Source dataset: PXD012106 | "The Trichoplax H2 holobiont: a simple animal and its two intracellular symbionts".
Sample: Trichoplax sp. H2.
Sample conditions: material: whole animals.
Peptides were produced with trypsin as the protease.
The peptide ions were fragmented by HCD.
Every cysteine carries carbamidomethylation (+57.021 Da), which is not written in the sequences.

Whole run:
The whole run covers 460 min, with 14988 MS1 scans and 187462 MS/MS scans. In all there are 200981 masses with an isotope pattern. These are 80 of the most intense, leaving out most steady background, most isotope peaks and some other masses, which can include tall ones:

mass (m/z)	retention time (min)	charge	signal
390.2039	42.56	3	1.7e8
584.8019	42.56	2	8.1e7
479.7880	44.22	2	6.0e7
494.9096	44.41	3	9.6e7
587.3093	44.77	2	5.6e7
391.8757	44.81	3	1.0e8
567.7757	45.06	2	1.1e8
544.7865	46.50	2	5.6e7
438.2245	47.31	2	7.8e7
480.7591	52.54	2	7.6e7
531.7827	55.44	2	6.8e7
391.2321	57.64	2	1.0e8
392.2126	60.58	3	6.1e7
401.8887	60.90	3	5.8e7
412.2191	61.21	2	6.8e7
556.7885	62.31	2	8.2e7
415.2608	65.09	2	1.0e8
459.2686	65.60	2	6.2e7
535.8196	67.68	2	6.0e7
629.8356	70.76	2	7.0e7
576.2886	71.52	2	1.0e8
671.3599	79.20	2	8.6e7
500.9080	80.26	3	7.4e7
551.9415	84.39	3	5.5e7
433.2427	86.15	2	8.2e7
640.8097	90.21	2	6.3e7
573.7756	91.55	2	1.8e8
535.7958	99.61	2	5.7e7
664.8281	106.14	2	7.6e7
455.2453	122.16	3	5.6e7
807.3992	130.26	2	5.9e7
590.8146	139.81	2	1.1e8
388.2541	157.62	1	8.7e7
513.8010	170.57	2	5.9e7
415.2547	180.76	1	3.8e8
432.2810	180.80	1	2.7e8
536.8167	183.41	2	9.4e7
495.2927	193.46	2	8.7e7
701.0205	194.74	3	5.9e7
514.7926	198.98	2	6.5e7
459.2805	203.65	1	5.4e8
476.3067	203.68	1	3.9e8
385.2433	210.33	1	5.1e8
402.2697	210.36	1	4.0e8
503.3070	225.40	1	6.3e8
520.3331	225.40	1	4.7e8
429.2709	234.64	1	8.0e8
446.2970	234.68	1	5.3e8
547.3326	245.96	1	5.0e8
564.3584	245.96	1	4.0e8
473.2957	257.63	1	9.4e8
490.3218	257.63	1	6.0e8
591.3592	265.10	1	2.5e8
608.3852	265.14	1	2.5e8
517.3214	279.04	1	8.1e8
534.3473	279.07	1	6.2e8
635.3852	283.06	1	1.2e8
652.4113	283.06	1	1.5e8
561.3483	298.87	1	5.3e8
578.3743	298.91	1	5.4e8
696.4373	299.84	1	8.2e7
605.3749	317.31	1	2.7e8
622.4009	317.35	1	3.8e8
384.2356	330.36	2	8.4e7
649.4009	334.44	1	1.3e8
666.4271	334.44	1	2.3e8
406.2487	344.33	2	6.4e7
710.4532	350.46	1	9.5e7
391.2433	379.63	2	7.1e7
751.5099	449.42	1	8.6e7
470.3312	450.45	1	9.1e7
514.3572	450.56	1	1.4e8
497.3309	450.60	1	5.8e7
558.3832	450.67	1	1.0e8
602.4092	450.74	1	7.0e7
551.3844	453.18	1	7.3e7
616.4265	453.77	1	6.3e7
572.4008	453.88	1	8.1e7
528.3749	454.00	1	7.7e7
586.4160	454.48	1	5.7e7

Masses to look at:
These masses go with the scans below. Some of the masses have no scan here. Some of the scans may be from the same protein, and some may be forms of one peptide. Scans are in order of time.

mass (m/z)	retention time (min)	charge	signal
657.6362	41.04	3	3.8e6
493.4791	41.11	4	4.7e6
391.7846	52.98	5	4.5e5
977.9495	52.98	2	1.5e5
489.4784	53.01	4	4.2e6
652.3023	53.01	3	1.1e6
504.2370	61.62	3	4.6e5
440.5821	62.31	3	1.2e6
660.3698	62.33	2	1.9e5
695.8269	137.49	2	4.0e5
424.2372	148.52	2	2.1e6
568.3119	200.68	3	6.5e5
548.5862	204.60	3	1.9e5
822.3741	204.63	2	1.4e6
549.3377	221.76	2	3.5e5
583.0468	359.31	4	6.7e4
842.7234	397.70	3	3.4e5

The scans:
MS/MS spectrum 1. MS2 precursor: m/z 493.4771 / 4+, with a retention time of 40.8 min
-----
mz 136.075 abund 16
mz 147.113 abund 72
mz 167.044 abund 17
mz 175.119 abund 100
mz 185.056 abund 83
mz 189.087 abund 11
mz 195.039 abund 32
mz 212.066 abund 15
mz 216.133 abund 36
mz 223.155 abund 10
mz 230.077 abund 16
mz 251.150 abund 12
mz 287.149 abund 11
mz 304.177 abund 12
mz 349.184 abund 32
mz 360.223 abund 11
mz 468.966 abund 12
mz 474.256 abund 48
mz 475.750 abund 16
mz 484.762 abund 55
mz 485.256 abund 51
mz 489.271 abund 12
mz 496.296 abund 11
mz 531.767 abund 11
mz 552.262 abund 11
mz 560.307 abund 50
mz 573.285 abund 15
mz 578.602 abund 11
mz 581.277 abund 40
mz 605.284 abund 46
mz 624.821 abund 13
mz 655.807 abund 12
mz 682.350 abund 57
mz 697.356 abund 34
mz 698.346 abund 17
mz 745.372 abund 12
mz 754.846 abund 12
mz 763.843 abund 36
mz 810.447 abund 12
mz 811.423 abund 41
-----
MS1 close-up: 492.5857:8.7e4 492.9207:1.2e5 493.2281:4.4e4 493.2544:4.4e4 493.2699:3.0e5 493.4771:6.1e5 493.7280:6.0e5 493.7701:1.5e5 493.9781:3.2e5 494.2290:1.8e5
Fragment assignments: 147.113 = y1, 560.307 = y5, 474.256 = y8 2+, 605.284 = y10 2+, 581.277 = y15 3+, 763.843 = y13 2+, 216.133 = int(SK), 697.356 = y6, 349.184 = y6 2+, 230.077 = b2, 212.066 = b2-H2O, 573.285 = y10-CH4SO 2+, 754.846 = y13-H2O 2+, 810.447 = y7, 251.150 = int(HL), 655.807 = y11 2+, 489.271 = y4, 552.262 = y14 3+, 531.767 = y9 2+, 360.223 = y3, 223.155 = int(HL-CO)
Possible identities:
1. DNSKDTTM(ox)DHLHAENVK, very strong
Protein: FERM domain-containing protein (TRIADDRAFT_25177, B3RY21, Trichoplax adhaerens)

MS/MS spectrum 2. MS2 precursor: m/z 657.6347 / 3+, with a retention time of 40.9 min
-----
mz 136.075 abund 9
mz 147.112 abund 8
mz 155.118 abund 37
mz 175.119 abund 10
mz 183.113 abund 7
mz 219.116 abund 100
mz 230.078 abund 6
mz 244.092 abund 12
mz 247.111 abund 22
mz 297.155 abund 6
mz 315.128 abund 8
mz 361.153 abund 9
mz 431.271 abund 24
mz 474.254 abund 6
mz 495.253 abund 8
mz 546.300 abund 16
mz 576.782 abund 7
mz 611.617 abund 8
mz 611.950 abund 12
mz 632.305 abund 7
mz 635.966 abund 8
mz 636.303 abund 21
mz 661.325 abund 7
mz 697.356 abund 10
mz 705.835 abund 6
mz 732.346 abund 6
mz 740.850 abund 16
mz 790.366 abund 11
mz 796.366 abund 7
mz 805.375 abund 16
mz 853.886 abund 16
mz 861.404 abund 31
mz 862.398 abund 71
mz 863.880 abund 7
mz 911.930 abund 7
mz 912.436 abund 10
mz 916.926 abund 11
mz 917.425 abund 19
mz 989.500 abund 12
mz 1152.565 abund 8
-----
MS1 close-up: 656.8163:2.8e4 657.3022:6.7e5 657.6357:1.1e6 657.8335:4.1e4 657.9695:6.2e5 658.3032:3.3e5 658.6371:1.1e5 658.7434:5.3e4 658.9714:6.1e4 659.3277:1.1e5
Fragment assignments: 219.116 = a2, 862.398 = y14 2+, 861.404 = y7, 431.271 = y3, 247.111 = b2, 636.303 = prec-CH4SO 3+ 13C, 853.886 = y14-NH3 2+, 740.850 = y12 2+, 546.300 = y4, 805.375 = y13 2+, 244.092 = int(NE), 989.500 = y8, 790.366 = y6, 175.119 = y1, 912.436 = y15 2+ 13C, 136.075 = imm Y, 361.153 = b3, 315.128 = int(NEA), 1152.565 = y9, 635.966 = prec-CH4SO 3+, 495.253 = y8 2+, 796.366 = y13-H2O 2+, 632.305 = y10-NH3 2+, 661.325 = y5, 183.113 = b2-CH4SO, 576.782 = y9 2+, 911.930 = y15 2+, 297.155 = b3-CH4SO, 732.346 = y12-NH3 2+
Possible identities:
1. M(ox)VNEAEQYKAEDDKQR via the M+1 peak, strong
Protein: Heat shock cognate protein 70 (TRIADDRAFT_38294, B3S8M5, Trichoplax adhaerens)

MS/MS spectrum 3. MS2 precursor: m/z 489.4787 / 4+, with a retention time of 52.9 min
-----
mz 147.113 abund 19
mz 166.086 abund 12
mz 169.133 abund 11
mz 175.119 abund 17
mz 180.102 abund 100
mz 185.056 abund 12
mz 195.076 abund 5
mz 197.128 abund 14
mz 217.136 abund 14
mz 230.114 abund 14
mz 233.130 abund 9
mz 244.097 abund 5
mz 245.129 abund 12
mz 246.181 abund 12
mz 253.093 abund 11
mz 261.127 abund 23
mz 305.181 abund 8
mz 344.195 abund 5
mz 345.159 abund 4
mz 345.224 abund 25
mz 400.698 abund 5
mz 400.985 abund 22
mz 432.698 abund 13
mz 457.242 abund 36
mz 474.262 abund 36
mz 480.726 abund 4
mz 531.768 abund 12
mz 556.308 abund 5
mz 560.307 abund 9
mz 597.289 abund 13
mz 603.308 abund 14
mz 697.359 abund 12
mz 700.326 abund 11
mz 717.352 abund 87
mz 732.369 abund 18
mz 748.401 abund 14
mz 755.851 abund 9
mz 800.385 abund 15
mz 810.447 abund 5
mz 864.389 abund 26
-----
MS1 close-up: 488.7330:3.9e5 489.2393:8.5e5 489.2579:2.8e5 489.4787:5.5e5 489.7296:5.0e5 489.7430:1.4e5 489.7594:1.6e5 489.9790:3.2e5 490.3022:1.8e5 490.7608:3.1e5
Against scan 1, this peptide measures about 15.99 Da lighter. Shared peaks include that scan's y1, y5, y6, y7, y8 2+ and y9 2+. Moved by the same mass, divided by the ion's charge: that scan's y10 2+ to 597.289, y13 2+ to 755.851.
Fragment assignments: 474.262 = y8 2+, 147.113 = y1, 597.289 = y10 2+, 697.359 = y6, 246.181 = y2, 531.768 = y9 2+, 560.307 = y5, 233.130 = y6 3+, 755.851 = y13 2+, 810.447 = y7
Possible identities:
1. DNSKDTTMDHLHAENVK, very strong
Protein: FERM domain-containing protein (TRIADDRAFT_25177, B3RY21, Trichoplax adhaerens)

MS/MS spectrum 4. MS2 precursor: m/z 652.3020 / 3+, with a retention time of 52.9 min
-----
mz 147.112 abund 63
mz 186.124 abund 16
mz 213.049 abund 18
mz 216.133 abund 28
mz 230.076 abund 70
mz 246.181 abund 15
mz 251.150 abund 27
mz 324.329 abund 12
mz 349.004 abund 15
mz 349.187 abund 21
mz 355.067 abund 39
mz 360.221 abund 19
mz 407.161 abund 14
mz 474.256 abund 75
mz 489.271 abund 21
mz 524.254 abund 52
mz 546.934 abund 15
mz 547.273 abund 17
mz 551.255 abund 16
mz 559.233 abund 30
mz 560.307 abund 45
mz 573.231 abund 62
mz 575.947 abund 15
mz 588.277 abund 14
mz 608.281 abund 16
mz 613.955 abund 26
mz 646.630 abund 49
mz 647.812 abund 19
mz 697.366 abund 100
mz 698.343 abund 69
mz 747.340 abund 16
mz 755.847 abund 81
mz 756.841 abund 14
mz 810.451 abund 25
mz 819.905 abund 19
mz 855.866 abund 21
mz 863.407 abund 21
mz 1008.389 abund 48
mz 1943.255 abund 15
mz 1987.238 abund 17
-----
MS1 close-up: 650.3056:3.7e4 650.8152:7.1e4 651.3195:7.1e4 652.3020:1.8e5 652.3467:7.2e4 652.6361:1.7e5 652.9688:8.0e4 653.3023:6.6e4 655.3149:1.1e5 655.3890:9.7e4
Same neutral mass as scan 3, at another charge and at about the same time. Recurring here: scan 3's y1, y2, y5, y6, y7, y8 2+ and y13 2+.
Fragment assignments: 697.366 = y6, 755.847 = y13 2+, 474.256 = y8 2+, 230.076 = b2, 698.343 = y12 2+, 147.112 = y1, 573.231 = b10 2+, 646.630 = prec-NH3 3+, 1008.389 = b9, 560.307 = y5, 216.133 = int(SK), 251.150 = int(HL), 613.955 = y16 3+, 810.451 = y7, 349.187 = y6 2+, 489.271 = y4, 863.407 = y15 2+, 360.221 = y3, 647.812 = y11 2+, 819.905 = y14 2+, 213.049 = b2-NH3, 547.273 = y14 3+ 13C, 747.340 = y13-NH3 2+, 546.934 = y14 3+, 575.947 = y15 3+, 246.181 = y2, 588.277 = y10-H2O 2+
Possible identities:
1. DNSKDTTMDHLHAENVK, very strong
Protein: FERM domain-containing protein (TRIADDRAFT_25177, B3RY21, Trichoplax adhaerens)

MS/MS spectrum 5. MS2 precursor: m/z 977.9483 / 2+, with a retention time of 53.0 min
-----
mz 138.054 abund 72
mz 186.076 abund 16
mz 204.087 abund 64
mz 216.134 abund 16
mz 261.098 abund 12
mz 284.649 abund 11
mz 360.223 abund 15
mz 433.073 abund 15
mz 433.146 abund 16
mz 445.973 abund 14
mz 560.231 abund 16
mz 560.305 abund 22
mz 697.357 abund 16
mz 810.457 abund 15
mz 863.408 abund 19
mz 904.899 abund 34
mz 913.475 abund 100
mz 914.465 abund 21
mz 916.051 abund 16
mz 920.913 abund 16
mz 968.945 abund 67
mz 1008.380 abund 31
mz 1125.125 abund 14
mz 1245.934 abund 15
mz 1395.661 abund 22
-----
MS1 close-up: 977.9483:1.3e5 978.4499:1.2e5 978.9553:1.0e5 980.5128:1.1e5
Same neutral mass as scan 4, at another charge and at about the same time. The peaks in common include that scan's b9, y3, y5, y6, y7 and y15 2+.
Fragment assignments: 968.945 = prec-H2O 2+, 904.899 = b16 2+, 1008.380 = b9, 560.305 = y5, 1395.661 = y12, 863.408 = y15 2+, 697.357 = y6, 560.231 = b5, 810.457 = y7, 360.223 = y3
Possible identities:
1. DNSKDTTMDHLHAENVK, very strong
Protein: FERM domain-containing protein (TRIADDRAFT_25177, B3RY21, Trichoplax adhaerens)

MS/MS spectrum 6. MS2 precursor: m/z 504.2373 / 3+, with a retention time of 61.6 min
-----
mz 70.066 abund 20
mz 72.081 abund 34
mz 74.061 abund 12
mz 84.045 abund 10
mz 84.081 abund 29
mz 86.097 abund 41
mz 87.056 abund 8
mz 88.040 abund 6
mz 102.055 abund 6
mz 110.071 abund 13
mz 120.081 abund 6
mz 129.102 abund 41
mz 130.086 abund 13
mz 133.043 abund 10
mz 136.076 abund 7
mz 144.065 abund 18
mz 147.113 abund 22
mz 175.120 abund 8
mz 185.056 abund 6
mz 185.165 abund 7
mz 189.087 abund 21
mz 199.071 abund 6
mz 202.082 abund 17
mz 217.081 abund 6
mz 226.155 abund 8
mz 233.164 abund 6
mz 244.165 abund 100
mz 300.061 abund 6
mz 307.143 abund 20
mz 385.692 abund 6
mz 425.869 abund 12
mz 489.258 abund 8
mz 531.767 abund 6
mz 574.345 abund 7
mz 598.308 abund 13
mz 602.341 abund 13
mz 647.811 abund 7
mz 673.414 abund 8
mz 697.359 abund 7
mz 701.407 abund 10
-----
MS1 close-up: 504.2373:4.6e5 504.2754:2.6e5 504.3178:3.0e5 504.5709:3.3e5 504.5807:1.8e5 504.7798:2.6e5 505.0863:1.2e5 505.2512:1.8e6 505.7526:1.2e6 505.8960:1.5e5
Relative to scan 4, this peptide measures about 444.19 Da lighter. Shared peaks include that scan's y1, y6 and y11 2+.
Fragment assignments: 86.097 = imm L/I, 129.102 = y1-H2O, 72.081 = imm V, 84.081 = imm K-NH3, 147.113 = y1, 189.087 = a2, 130.086 = y1-NH3, 110.071 = imm H, 74.061 = y1 2+, 84.045 = imm E-H2O, 489.258 = y4, 87.056 = imm N, 697.359 = y6, 647.811 = y11 2+, 199.071 = b2-H2O, 88.040 = a1, 102.055 = imm E, 217.081 = b2, 531.767 = y9 2+
Possible identities:
1. DTTMDHLHAENVK, strong
Protein: FERM domain-containing protein (TRIADDRAFT_25177, B3RY21, Trichoplax adhaerens)

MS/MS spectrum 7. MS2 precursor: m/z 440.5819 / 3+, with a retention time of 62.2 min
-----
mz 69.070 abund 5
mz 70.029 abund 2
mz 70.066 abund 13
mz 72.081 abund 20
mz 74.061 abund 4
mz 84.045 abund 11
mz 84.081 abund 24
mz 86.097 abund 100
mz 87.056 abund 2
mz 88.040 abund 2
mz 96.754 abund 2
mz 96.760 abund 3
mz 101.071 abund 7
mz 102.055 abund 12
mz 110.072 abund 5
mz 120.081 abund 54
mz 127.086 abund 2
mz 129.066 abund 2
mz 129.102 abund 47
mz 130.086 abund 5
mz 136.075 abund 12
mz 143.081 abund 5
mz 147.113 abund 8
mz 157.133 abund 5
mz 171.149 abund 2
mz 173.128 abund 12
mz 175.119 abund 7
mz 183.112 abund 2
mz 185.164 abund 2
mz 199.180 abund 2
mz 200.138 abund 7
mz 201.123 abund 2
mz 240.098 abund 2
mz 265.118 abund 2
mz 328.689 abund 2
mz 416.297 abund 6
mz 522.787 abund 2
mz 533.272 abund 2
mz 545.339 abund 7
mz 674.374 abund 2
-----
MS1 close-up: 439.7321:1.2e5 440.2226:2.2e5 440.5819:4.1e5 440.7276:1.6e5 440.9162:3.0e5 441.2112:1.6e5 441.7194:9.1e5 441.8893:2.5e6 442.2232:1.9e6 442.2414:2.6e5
Fragment assignments: 86.097 = imm L/I, 120.081 = imm F, 129.102 = y1-H2O, 84.081 = imm K-NH3, 102.055 = imm E, 84.045 = imm E-H2O, 147.113 = y1, 200.138 = y3-NH3 2+, 545.339 = y4, 101.071 = imm Q, 416.297 = y3, 130.086 = y1-NH3, 74.061 = y1 2+, 533.272 = b4, 522.787 = y8 2+, 328.689 = y5-H2O 2+
Possible identities:
1. FKEQIEELRK, strong
Protein: Coiled-coil domain-containing protein (TRIADDRAFT_64312, B3S9U3, Trichoplax adhaerens)

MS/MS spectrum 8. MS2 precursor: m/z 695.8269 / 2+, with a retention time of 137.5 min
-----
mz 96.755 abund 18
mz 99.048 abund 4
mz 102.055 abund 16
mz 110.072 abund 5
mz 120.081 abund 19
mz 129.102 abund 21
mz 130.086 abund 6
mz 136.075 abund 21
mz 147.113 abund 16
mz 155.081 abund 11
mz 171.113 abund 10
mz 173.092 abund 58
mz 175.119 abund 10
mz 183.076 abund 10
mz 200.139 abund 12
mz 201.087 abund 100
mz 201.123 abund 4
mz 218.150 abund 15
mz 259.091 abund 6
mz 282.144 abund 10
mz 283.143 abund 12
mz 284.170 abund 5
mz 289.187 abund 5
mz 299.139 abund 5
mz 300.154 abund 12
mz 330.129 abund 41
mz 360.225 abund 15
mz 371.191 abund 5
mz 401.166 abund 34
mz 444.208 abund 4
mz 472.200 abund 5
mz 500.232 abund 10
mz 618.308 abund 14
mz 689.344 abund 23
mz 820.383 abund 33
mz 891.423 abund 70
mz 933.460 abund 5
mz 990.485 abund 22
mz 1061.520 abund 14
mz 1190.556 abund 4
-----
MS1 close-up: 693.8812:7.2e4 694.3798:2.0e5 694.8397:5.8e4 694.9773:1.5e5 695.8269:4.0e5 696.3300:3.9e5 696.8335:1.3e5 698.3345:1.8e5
Fragment assignments: 201.087 = b2, 891.423 = y9, 173.092 = a2, 330.129 = b3, 401.166 = b4, 820.383 = y8, 689.344 = y7, 990.485 = y10, 129.102 = y1-H2O, 102.055 = imm E, 147.113 = y1, 360.225 = y4, 218.150 = y2, 618.308 = y6, 1061.520 = y11, 300.154 = int(EAV), 200.139 = y2-H2O, 171.113 = int(AV), 500.232 = b5, 183.076 = b2-H2O, 282.144 = int(EAV-H2O), 130.086 = y1-NH3, 259.091 = int(EE), 371.191 = int(EAVA), 289.187 = y3, 201.123 = y2-NH3
Possible identities:
1. AEEAVAMAEEAAAK, very strong
Protein: FERM domain-containing protein (TRIADDRAFT_25177, B3RY21, Trichoplax adhaerens)

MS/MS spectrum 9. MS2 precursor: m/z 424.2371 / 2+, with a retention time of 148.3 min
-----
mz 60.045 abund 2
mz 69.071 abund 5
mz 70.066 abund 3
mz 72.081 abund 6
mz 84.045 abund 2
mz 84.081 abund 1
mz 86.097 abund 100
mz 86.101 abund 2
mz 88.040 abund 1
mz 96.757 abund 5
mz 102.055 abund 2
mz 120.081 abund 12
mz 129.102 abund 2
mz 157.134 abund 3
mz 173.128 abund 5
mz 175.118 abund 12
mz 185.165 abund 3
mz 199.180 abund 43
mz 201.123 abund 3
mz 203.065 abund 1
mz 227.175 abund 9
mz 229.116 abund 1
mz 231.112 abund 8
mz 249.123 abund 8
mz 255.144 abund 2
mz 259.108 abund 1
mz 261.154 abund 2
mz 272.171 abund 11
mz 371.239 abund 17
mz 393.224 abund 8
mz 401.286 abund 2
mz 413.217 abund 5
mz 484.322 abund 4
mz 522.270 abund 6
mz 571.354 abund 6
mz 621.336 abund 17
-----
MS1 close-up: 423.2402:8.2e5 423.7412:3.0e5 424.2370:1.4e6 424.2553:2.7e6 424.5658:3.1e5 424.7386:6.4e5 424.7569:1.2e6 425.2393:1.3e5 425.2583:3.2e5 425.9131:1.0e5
Fragment assignments: 86.097 = imm L/I, 371.239 = y3, 175.118 = y1, 120.081 = imm F, 272.171 = y2, 249.123 = a2, 571.354 = y5, 72.081 = imm V, 173.128 = int(SI-CO), 484.322 = y4, 201.123 = int(SI), 70.066 = imm P, 84.045 = imm E-H2O, 60.045 = imm S, 255.144 = y2-NH3, 102.055 = a1, 259.108 = b2-H2O
Possible identities:
1. EFSIVPR, very strong
Protein: Coiled-coil domain-containing protein (TRIADDRAFT_64312, B3S9U3, Trichoplax adhaerens)

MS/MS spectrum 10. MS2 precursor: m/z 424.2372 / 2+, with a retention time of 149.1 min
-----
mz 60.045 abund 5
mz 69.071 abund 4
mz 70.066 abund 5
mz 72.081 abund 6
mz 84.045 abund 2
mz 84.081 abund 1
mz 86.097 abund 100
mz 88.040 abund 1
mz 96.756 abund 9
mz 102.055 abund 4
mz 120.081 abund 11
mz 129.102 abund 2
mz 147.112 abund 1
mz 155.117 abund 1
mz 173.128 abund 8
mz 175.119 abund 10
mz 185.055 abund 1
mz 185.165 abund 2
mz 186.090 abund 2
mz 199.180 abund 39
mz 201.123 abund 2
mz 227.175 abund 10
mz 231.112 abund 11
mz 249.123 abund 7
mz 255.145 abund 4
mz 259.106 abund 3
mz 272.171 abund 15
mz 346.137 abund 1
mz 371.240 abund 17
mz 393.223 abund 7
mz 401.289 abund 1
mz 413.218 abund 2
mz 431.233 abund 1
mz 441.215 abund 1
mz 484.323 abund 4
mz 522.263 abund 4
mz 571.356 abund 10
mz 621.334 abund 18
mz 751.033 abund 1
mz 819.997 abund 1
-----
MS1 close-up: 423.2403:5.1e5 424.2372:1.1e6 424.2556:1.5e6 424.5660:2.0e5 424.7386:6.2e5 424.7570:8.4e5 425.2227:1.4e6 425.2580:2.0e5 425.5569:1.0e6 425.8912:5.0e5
Same precursor as scan 9. Shared peaks include scan 9's y1, y2, y3, y4 and y5.
Fragment assignments: 86.097 = imm L/I, 371.240 = y3, 272.171 = y2, 120.081 = imm F, 175.119 = y1, 571.356 = y5, 173.128 = int(SI-CO), 249.123 = a2, 72.081 = imm V, 70.066 = imm P, 60.045 = imm S, 484.323 = y4, 255.145 = y2-NH3, 102.055 = a1, 259.106 = b2-H2O, 201.123 = int(SI), 84.045 = imm E-H2O, 346.137 = b3-H2O
Possible identities:
1. EFSIVPR, very strong
Protein: Coiled-coil domain-containing protein (TRIADDRAFT_64312, B3S9U3, Trichoplax adhaerens)

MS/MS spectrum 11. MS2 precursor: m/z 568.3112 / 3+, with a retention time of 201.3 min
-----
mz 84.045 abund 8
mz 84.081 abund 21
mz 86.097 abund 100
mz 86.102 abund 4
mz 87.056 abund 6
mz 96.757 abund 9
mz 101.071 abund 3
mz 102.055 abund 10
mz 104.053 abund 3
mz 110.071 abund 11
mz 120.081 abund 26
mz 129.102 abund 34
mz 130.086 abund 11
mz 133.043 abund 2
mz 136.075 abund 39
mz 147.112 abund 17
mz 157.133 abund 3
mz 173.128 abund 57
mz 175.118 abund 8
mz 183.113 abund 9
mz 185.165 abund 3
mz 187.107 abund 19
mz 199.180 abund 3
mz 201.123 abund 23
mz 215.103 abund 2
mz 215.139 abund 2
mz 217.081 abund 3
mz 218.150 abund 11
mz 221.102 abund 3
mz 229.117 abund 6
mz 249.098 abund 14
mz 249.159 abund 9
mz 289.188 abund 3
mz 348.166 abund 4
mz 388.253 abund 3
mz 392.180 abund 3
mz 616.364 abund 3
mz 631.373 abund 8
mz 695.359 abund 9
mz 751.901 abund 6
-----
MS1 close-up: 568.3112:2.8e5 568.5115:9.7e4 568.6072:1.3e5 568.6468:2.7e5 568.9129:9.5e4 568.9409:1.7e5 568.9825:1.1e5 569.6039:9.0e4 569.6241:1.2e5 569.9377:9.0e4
Fragment assignments: 86.097 = imm L/I, 173.128 = a2, 129.102 = y1-H2O, 201.123 = b2, 84.081 = imm K-NH3, 187.107 = int(DV-CO), 147.112 = y1, 218.150 = y2, 130.086 = y1-NH3, 102.055 = imm E, 183.113 = b2-H2O, 695.359 = y13 2+, 84.045 = imm E-H2O, 229.117 = int(LD), 751.901 = y14 2+, 87.056 = imm N, 217.081 = int(SE), 388.253 = y4, 616.364 = y6, 289.188 = y3, 215.103 = int(DV)
Possible identities:
1. SLLSESDKNILDVAAK, strong
Protein: Coiled-coil domain-containing protein (TRIADDRAFT_64312, B3S9U3, Trichoplax adhaerens)

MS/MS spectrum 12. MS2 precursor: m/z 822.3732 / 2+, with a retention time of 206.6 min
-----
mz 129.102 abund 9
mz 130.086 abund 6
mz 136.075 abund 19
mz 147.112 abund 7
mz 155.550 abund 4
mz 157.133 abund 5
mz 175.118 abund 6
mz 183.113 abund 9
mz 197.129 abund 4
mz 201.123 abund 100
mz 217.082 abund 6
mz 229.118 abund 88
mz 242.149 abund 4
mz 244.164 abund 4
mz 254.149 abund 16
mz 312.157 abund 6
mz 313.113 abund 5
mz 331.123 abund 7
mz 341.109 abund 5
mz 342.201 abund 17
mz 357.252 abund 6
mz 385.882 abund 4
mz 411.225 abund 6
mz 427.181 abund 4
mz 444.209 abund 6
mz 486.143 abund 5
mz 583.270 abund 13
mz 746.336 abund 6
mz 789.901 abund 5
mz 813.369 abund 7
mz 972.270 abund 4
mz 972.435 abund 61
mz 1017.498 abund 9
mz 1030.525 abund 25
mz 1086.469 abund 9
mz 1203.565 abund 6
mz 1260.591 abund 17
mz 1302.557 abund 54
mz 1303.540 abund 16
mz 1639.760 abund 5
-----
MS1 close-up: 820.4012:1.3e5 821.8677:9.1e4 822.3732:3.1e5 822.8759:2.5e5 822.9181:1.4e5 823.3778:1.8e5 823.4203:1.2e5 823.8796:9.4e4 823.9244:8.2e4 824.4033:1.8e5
Fragment assignments: 201.123 = a2, 229.118 = b2, 972.435 = y8, 1302.557 = y11, 136.075 = imm Y, 342.201 = b3, 583.270 = y5, 129.102 = y1-H2O, 1086.469 = y9, 147.112 = y1, 331.123 = int(SEN), 813.369 = prec-H2O 2+, 130.086 = y1-NH3, 411.225 = b4-H2O, 217.082 = int(SE), 746.336 = y6, 444.209 = int(ISEN), 313.113 = int(SEN-H2O)
Possible identities:
1. DLISENPEYSDSFK, very strong
Protein: Coiled-coil domain-containing protein (TRIADDRAFT_64312, B3S9U3, Trichoplax adhaerens)

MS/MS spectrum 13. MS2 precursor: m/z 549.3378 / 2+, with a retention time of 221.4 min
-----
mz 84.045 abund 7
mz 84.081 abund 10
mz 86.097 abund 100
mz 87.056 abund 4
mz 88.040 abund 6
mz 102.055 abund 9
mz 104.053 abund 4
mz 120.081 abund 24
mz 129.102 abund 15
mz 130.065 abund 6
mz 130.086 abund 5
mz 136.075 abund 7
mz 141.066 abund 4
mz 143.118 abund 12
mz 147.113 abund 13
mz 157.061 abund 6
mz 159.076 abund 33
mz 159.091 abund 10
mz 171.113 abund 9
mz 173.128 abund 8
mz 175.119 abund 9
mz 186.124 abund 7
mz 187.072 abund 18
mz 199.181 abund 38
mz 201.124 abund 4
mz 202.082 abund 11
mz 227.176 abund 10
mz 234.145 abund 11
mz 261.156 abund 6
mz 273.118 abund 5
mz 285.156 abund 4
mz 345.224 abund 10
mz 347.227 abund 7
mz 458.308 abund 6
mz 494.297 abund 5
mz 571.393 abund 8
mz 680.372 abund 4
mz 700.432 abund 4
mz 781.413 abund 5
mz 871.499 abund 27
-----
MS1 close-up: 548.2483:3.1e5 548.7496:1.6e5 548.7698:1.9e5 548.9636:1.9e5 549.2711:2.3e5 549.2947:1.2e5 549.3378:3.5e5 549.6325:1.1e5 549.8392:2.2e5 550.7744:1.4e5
Fragment assignments: 86.097 = imm L/I, 199.181 = a2, 871.499 = y8, 143.118 = int(LG-CO), 227.176 = b2, 345.224 = y3, 102.055 = imm E, 175.119 = y1, 171.113 = int(LG), 571.393 = y5, 84.045 = imm E-H2O, 458.308 = y4, 87.056 = imm N, 700.432 = y6, 285.156 = int(LGN)
Possible identities:
1. LLGNELIGIR, very strong
Protein: FERM domain-containing protein (TRIADDRAFT_25177, B3RY21, Trichoplax adhaerens)

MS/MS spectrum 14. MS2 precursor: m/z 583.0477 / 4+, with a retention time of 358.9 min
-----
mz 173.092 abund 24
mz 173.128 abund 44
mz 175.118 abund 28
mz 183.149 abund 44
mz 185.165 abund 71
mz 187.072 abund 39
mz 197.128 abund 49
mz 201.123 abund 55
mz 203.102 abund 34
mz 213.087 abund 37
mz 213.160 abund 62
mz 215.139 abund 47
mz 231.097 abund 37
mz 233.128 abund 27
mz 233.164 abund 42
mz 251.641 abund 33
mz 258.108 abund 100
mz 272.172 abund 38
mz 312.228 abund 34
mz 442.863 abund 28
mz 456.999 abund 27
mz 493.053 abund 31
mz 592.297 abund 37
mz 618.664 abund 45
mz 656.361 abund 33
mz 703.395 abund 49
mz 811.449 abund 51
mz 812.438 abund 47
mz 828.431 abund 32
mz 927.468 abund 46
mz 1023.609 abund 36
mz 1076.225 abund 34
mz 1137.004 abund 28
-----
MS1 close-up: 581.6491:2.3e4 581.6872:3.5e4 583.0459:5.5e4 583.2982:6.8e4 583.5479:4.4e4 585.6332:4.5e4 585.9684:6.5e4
Fragment assignments: no ion series assigned
Possible identities: unassigned

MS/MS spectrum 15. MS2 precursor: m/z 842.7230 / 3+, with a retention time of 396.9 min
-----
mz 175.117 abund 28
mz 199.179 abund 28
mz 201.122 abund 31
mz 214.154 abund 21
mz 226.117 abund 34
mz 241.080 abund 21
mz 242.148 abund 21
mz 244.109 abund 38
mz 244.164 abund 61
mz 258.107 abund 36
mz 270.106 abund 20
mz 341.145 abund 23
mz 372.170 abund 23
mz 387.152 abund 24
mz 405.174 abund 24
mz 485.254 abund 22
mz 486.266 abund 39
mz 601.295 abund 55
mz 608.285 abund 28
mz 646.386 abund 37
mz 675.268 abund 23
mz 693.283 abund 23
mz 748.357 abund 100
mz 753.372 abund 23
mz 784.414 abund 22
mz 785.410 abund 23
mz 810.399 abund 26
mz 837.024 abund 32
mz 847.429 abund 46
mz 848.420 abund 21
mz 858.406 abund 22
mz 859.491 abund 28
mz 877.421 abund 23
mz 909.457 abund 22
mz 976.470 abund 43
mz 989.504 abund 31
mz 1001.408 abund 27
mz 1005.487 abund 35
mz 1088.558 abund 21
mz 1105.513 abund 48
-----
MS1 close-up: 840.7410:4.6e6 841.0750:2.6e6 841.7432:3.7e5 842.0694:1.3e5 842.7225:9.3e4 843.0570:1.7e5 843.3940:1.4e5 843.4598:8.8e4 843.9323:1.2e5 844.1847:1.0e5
Fragment assignments: 748.357 = y6, 244.164 = y2, 601.295 = y5, 1105.513 = y9, 847.429 = y7, 976.470 = y8, 486.266 = y4, 608.285 = y10-H2O 2+, 387.152 = int(QEE), 693.283 = b6, 675.268 = b6-H2O, 270.106 = b3-H2O
Possible identities:
1. EASYQNPFIGWQEEVFDNQPK, strong
Protein: Coiled-coil domain-containing protein (TRIADDRAFT_64312, B3S9U3, Trichoplax adhaerens)

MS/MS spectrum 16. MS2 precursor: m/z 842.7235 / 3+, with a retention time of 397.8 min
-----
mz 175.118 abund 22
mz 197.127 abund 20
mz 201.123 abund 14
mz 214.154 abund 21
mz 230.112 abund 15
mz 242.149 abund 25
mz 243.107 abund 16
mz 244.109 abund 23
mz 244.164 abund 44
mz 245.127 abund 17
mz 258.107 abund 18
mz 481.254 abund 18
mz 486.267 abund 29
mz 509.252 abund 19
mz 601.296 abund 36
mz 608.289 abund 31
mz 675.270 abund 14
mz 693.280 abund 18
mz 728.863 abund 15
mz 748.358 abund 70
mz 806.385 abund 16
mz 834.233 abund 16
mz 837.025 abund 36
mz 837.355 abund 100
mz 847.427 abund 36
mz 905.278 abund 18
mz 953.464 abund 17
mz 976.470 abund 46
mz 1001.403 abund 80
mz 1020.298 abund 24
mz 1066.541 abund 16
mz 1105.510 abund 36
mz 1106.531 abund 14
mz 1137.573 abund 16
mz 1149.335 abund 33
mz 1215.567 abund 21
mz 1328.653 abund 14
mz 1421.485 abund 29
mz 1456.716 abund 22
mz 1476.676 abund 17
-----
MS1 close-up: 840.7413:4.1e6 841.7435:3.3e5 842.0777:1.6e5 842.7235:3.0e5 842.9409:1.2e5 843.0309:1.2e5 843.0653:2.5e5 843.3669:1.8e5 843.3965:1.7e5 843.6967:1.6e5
The same precursor as scan 15. The peaks in common include that scan's b6, y2, y4, y5, y6, y7, y8 and y9.
Fragment assignments: 748.358 = y6, 976.470 = y8, 244.164 = y2, 847.427 = y7, 1105.510 = y9, 601.296 = y5, 608.289 = y10-H2O 2+, 486.267 = y4, 1215.567 = y10-H2O, 693.280 = b6, 1476.676 = y12, 675.270 = b6-H2O
Possible identities:
1. EASYQNPFIGWQEEVFDNQPK, strong
Protein: Coiled-coil domain-containing protein (TRIADDRAFT_64312, B3S9U3, Trichoplax adhaerens)

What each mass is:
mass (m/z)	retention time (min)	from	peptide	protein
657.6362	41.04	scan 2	M(ox)VNEAEQYKAEDDKQR via the M+1 peak	Heat shock cognate protein 70 (B3S8M5)
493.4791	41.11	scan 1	DNSKDTTM(ox)DHLHAENVK	FERM domain-containing protein (B3RY21)
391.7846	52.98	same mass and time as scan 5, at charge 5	DNSKDTTMDHLHAENVK	FERM domain-containing protein (B3RY21)
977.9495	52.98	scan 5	DNSKDTTMDHLHAENVK	FERM domain-containing protein (B3RY21)
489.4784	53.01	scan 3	DNSKDTTMDHLHAENVK	FERM domain-containing protein (B3RY21)
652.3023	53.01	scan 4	DNSKDTTMDHLHAENVK	FERM domain-containing protein (B3RY21)
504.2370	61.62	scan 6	DTTMDHLHAENVK	FERM domain-containing protein (B3RY21)
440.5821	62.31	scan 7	FKEQIEELRK	Coiled-coil domain-containing protein (B3S9U3)
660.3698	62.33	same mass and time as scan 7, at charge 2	FKEQIEELRK	Coiled-coil domain-containing protein (B3S9U3)
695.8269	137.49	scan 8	AEEAVAMAEEAAAK	FERM domain-containing protein (B3RY21)
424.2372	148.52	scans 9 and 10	EFSIVPR	Coiled-coil domain-containing protein (B3S9U3)
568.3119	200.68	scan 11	SLLSESDKNILDVAAK	Coiled-coil domain-containing protein (B3S9U3)
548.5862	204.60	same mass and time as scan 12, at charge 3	DLISENPEYSDSFK	Coiled-coil domain-containing protein (B3S9U3)
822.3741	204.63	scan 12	DLISENPEYSDSFK	Coiled-coil domain-containing protein (B3S9U3)
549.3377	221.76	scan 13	LLGNELIGIR	FERM domain-containing protein (B3RY21)
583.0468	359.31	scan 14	unknown	-
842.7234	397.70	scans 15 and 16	EASYQNPFIGWQEEVFDNQPK	Coiled-coil domain-containing protein (B3S9U3)

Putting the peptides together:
- Scans 1, 3, 4, 5, 6, 8 and 13: 4 peptides of FERM domain-containing protein (TRIADDRAFT_25177, B3RY21, Trichoplax adhaerens). These scans cover residues 420-433 and 500-526 of its 553 residues.
- Scans 7, 9, 10, 11, 12, 15 and 16: 5 peptides of Coiled-coil domain-containing protein (TRIADDRAFT_64312, B3S9U3, Trichoplax adhaerens). These scans cover residues 37-46, 130-143 and 154-197 of its 213 residues.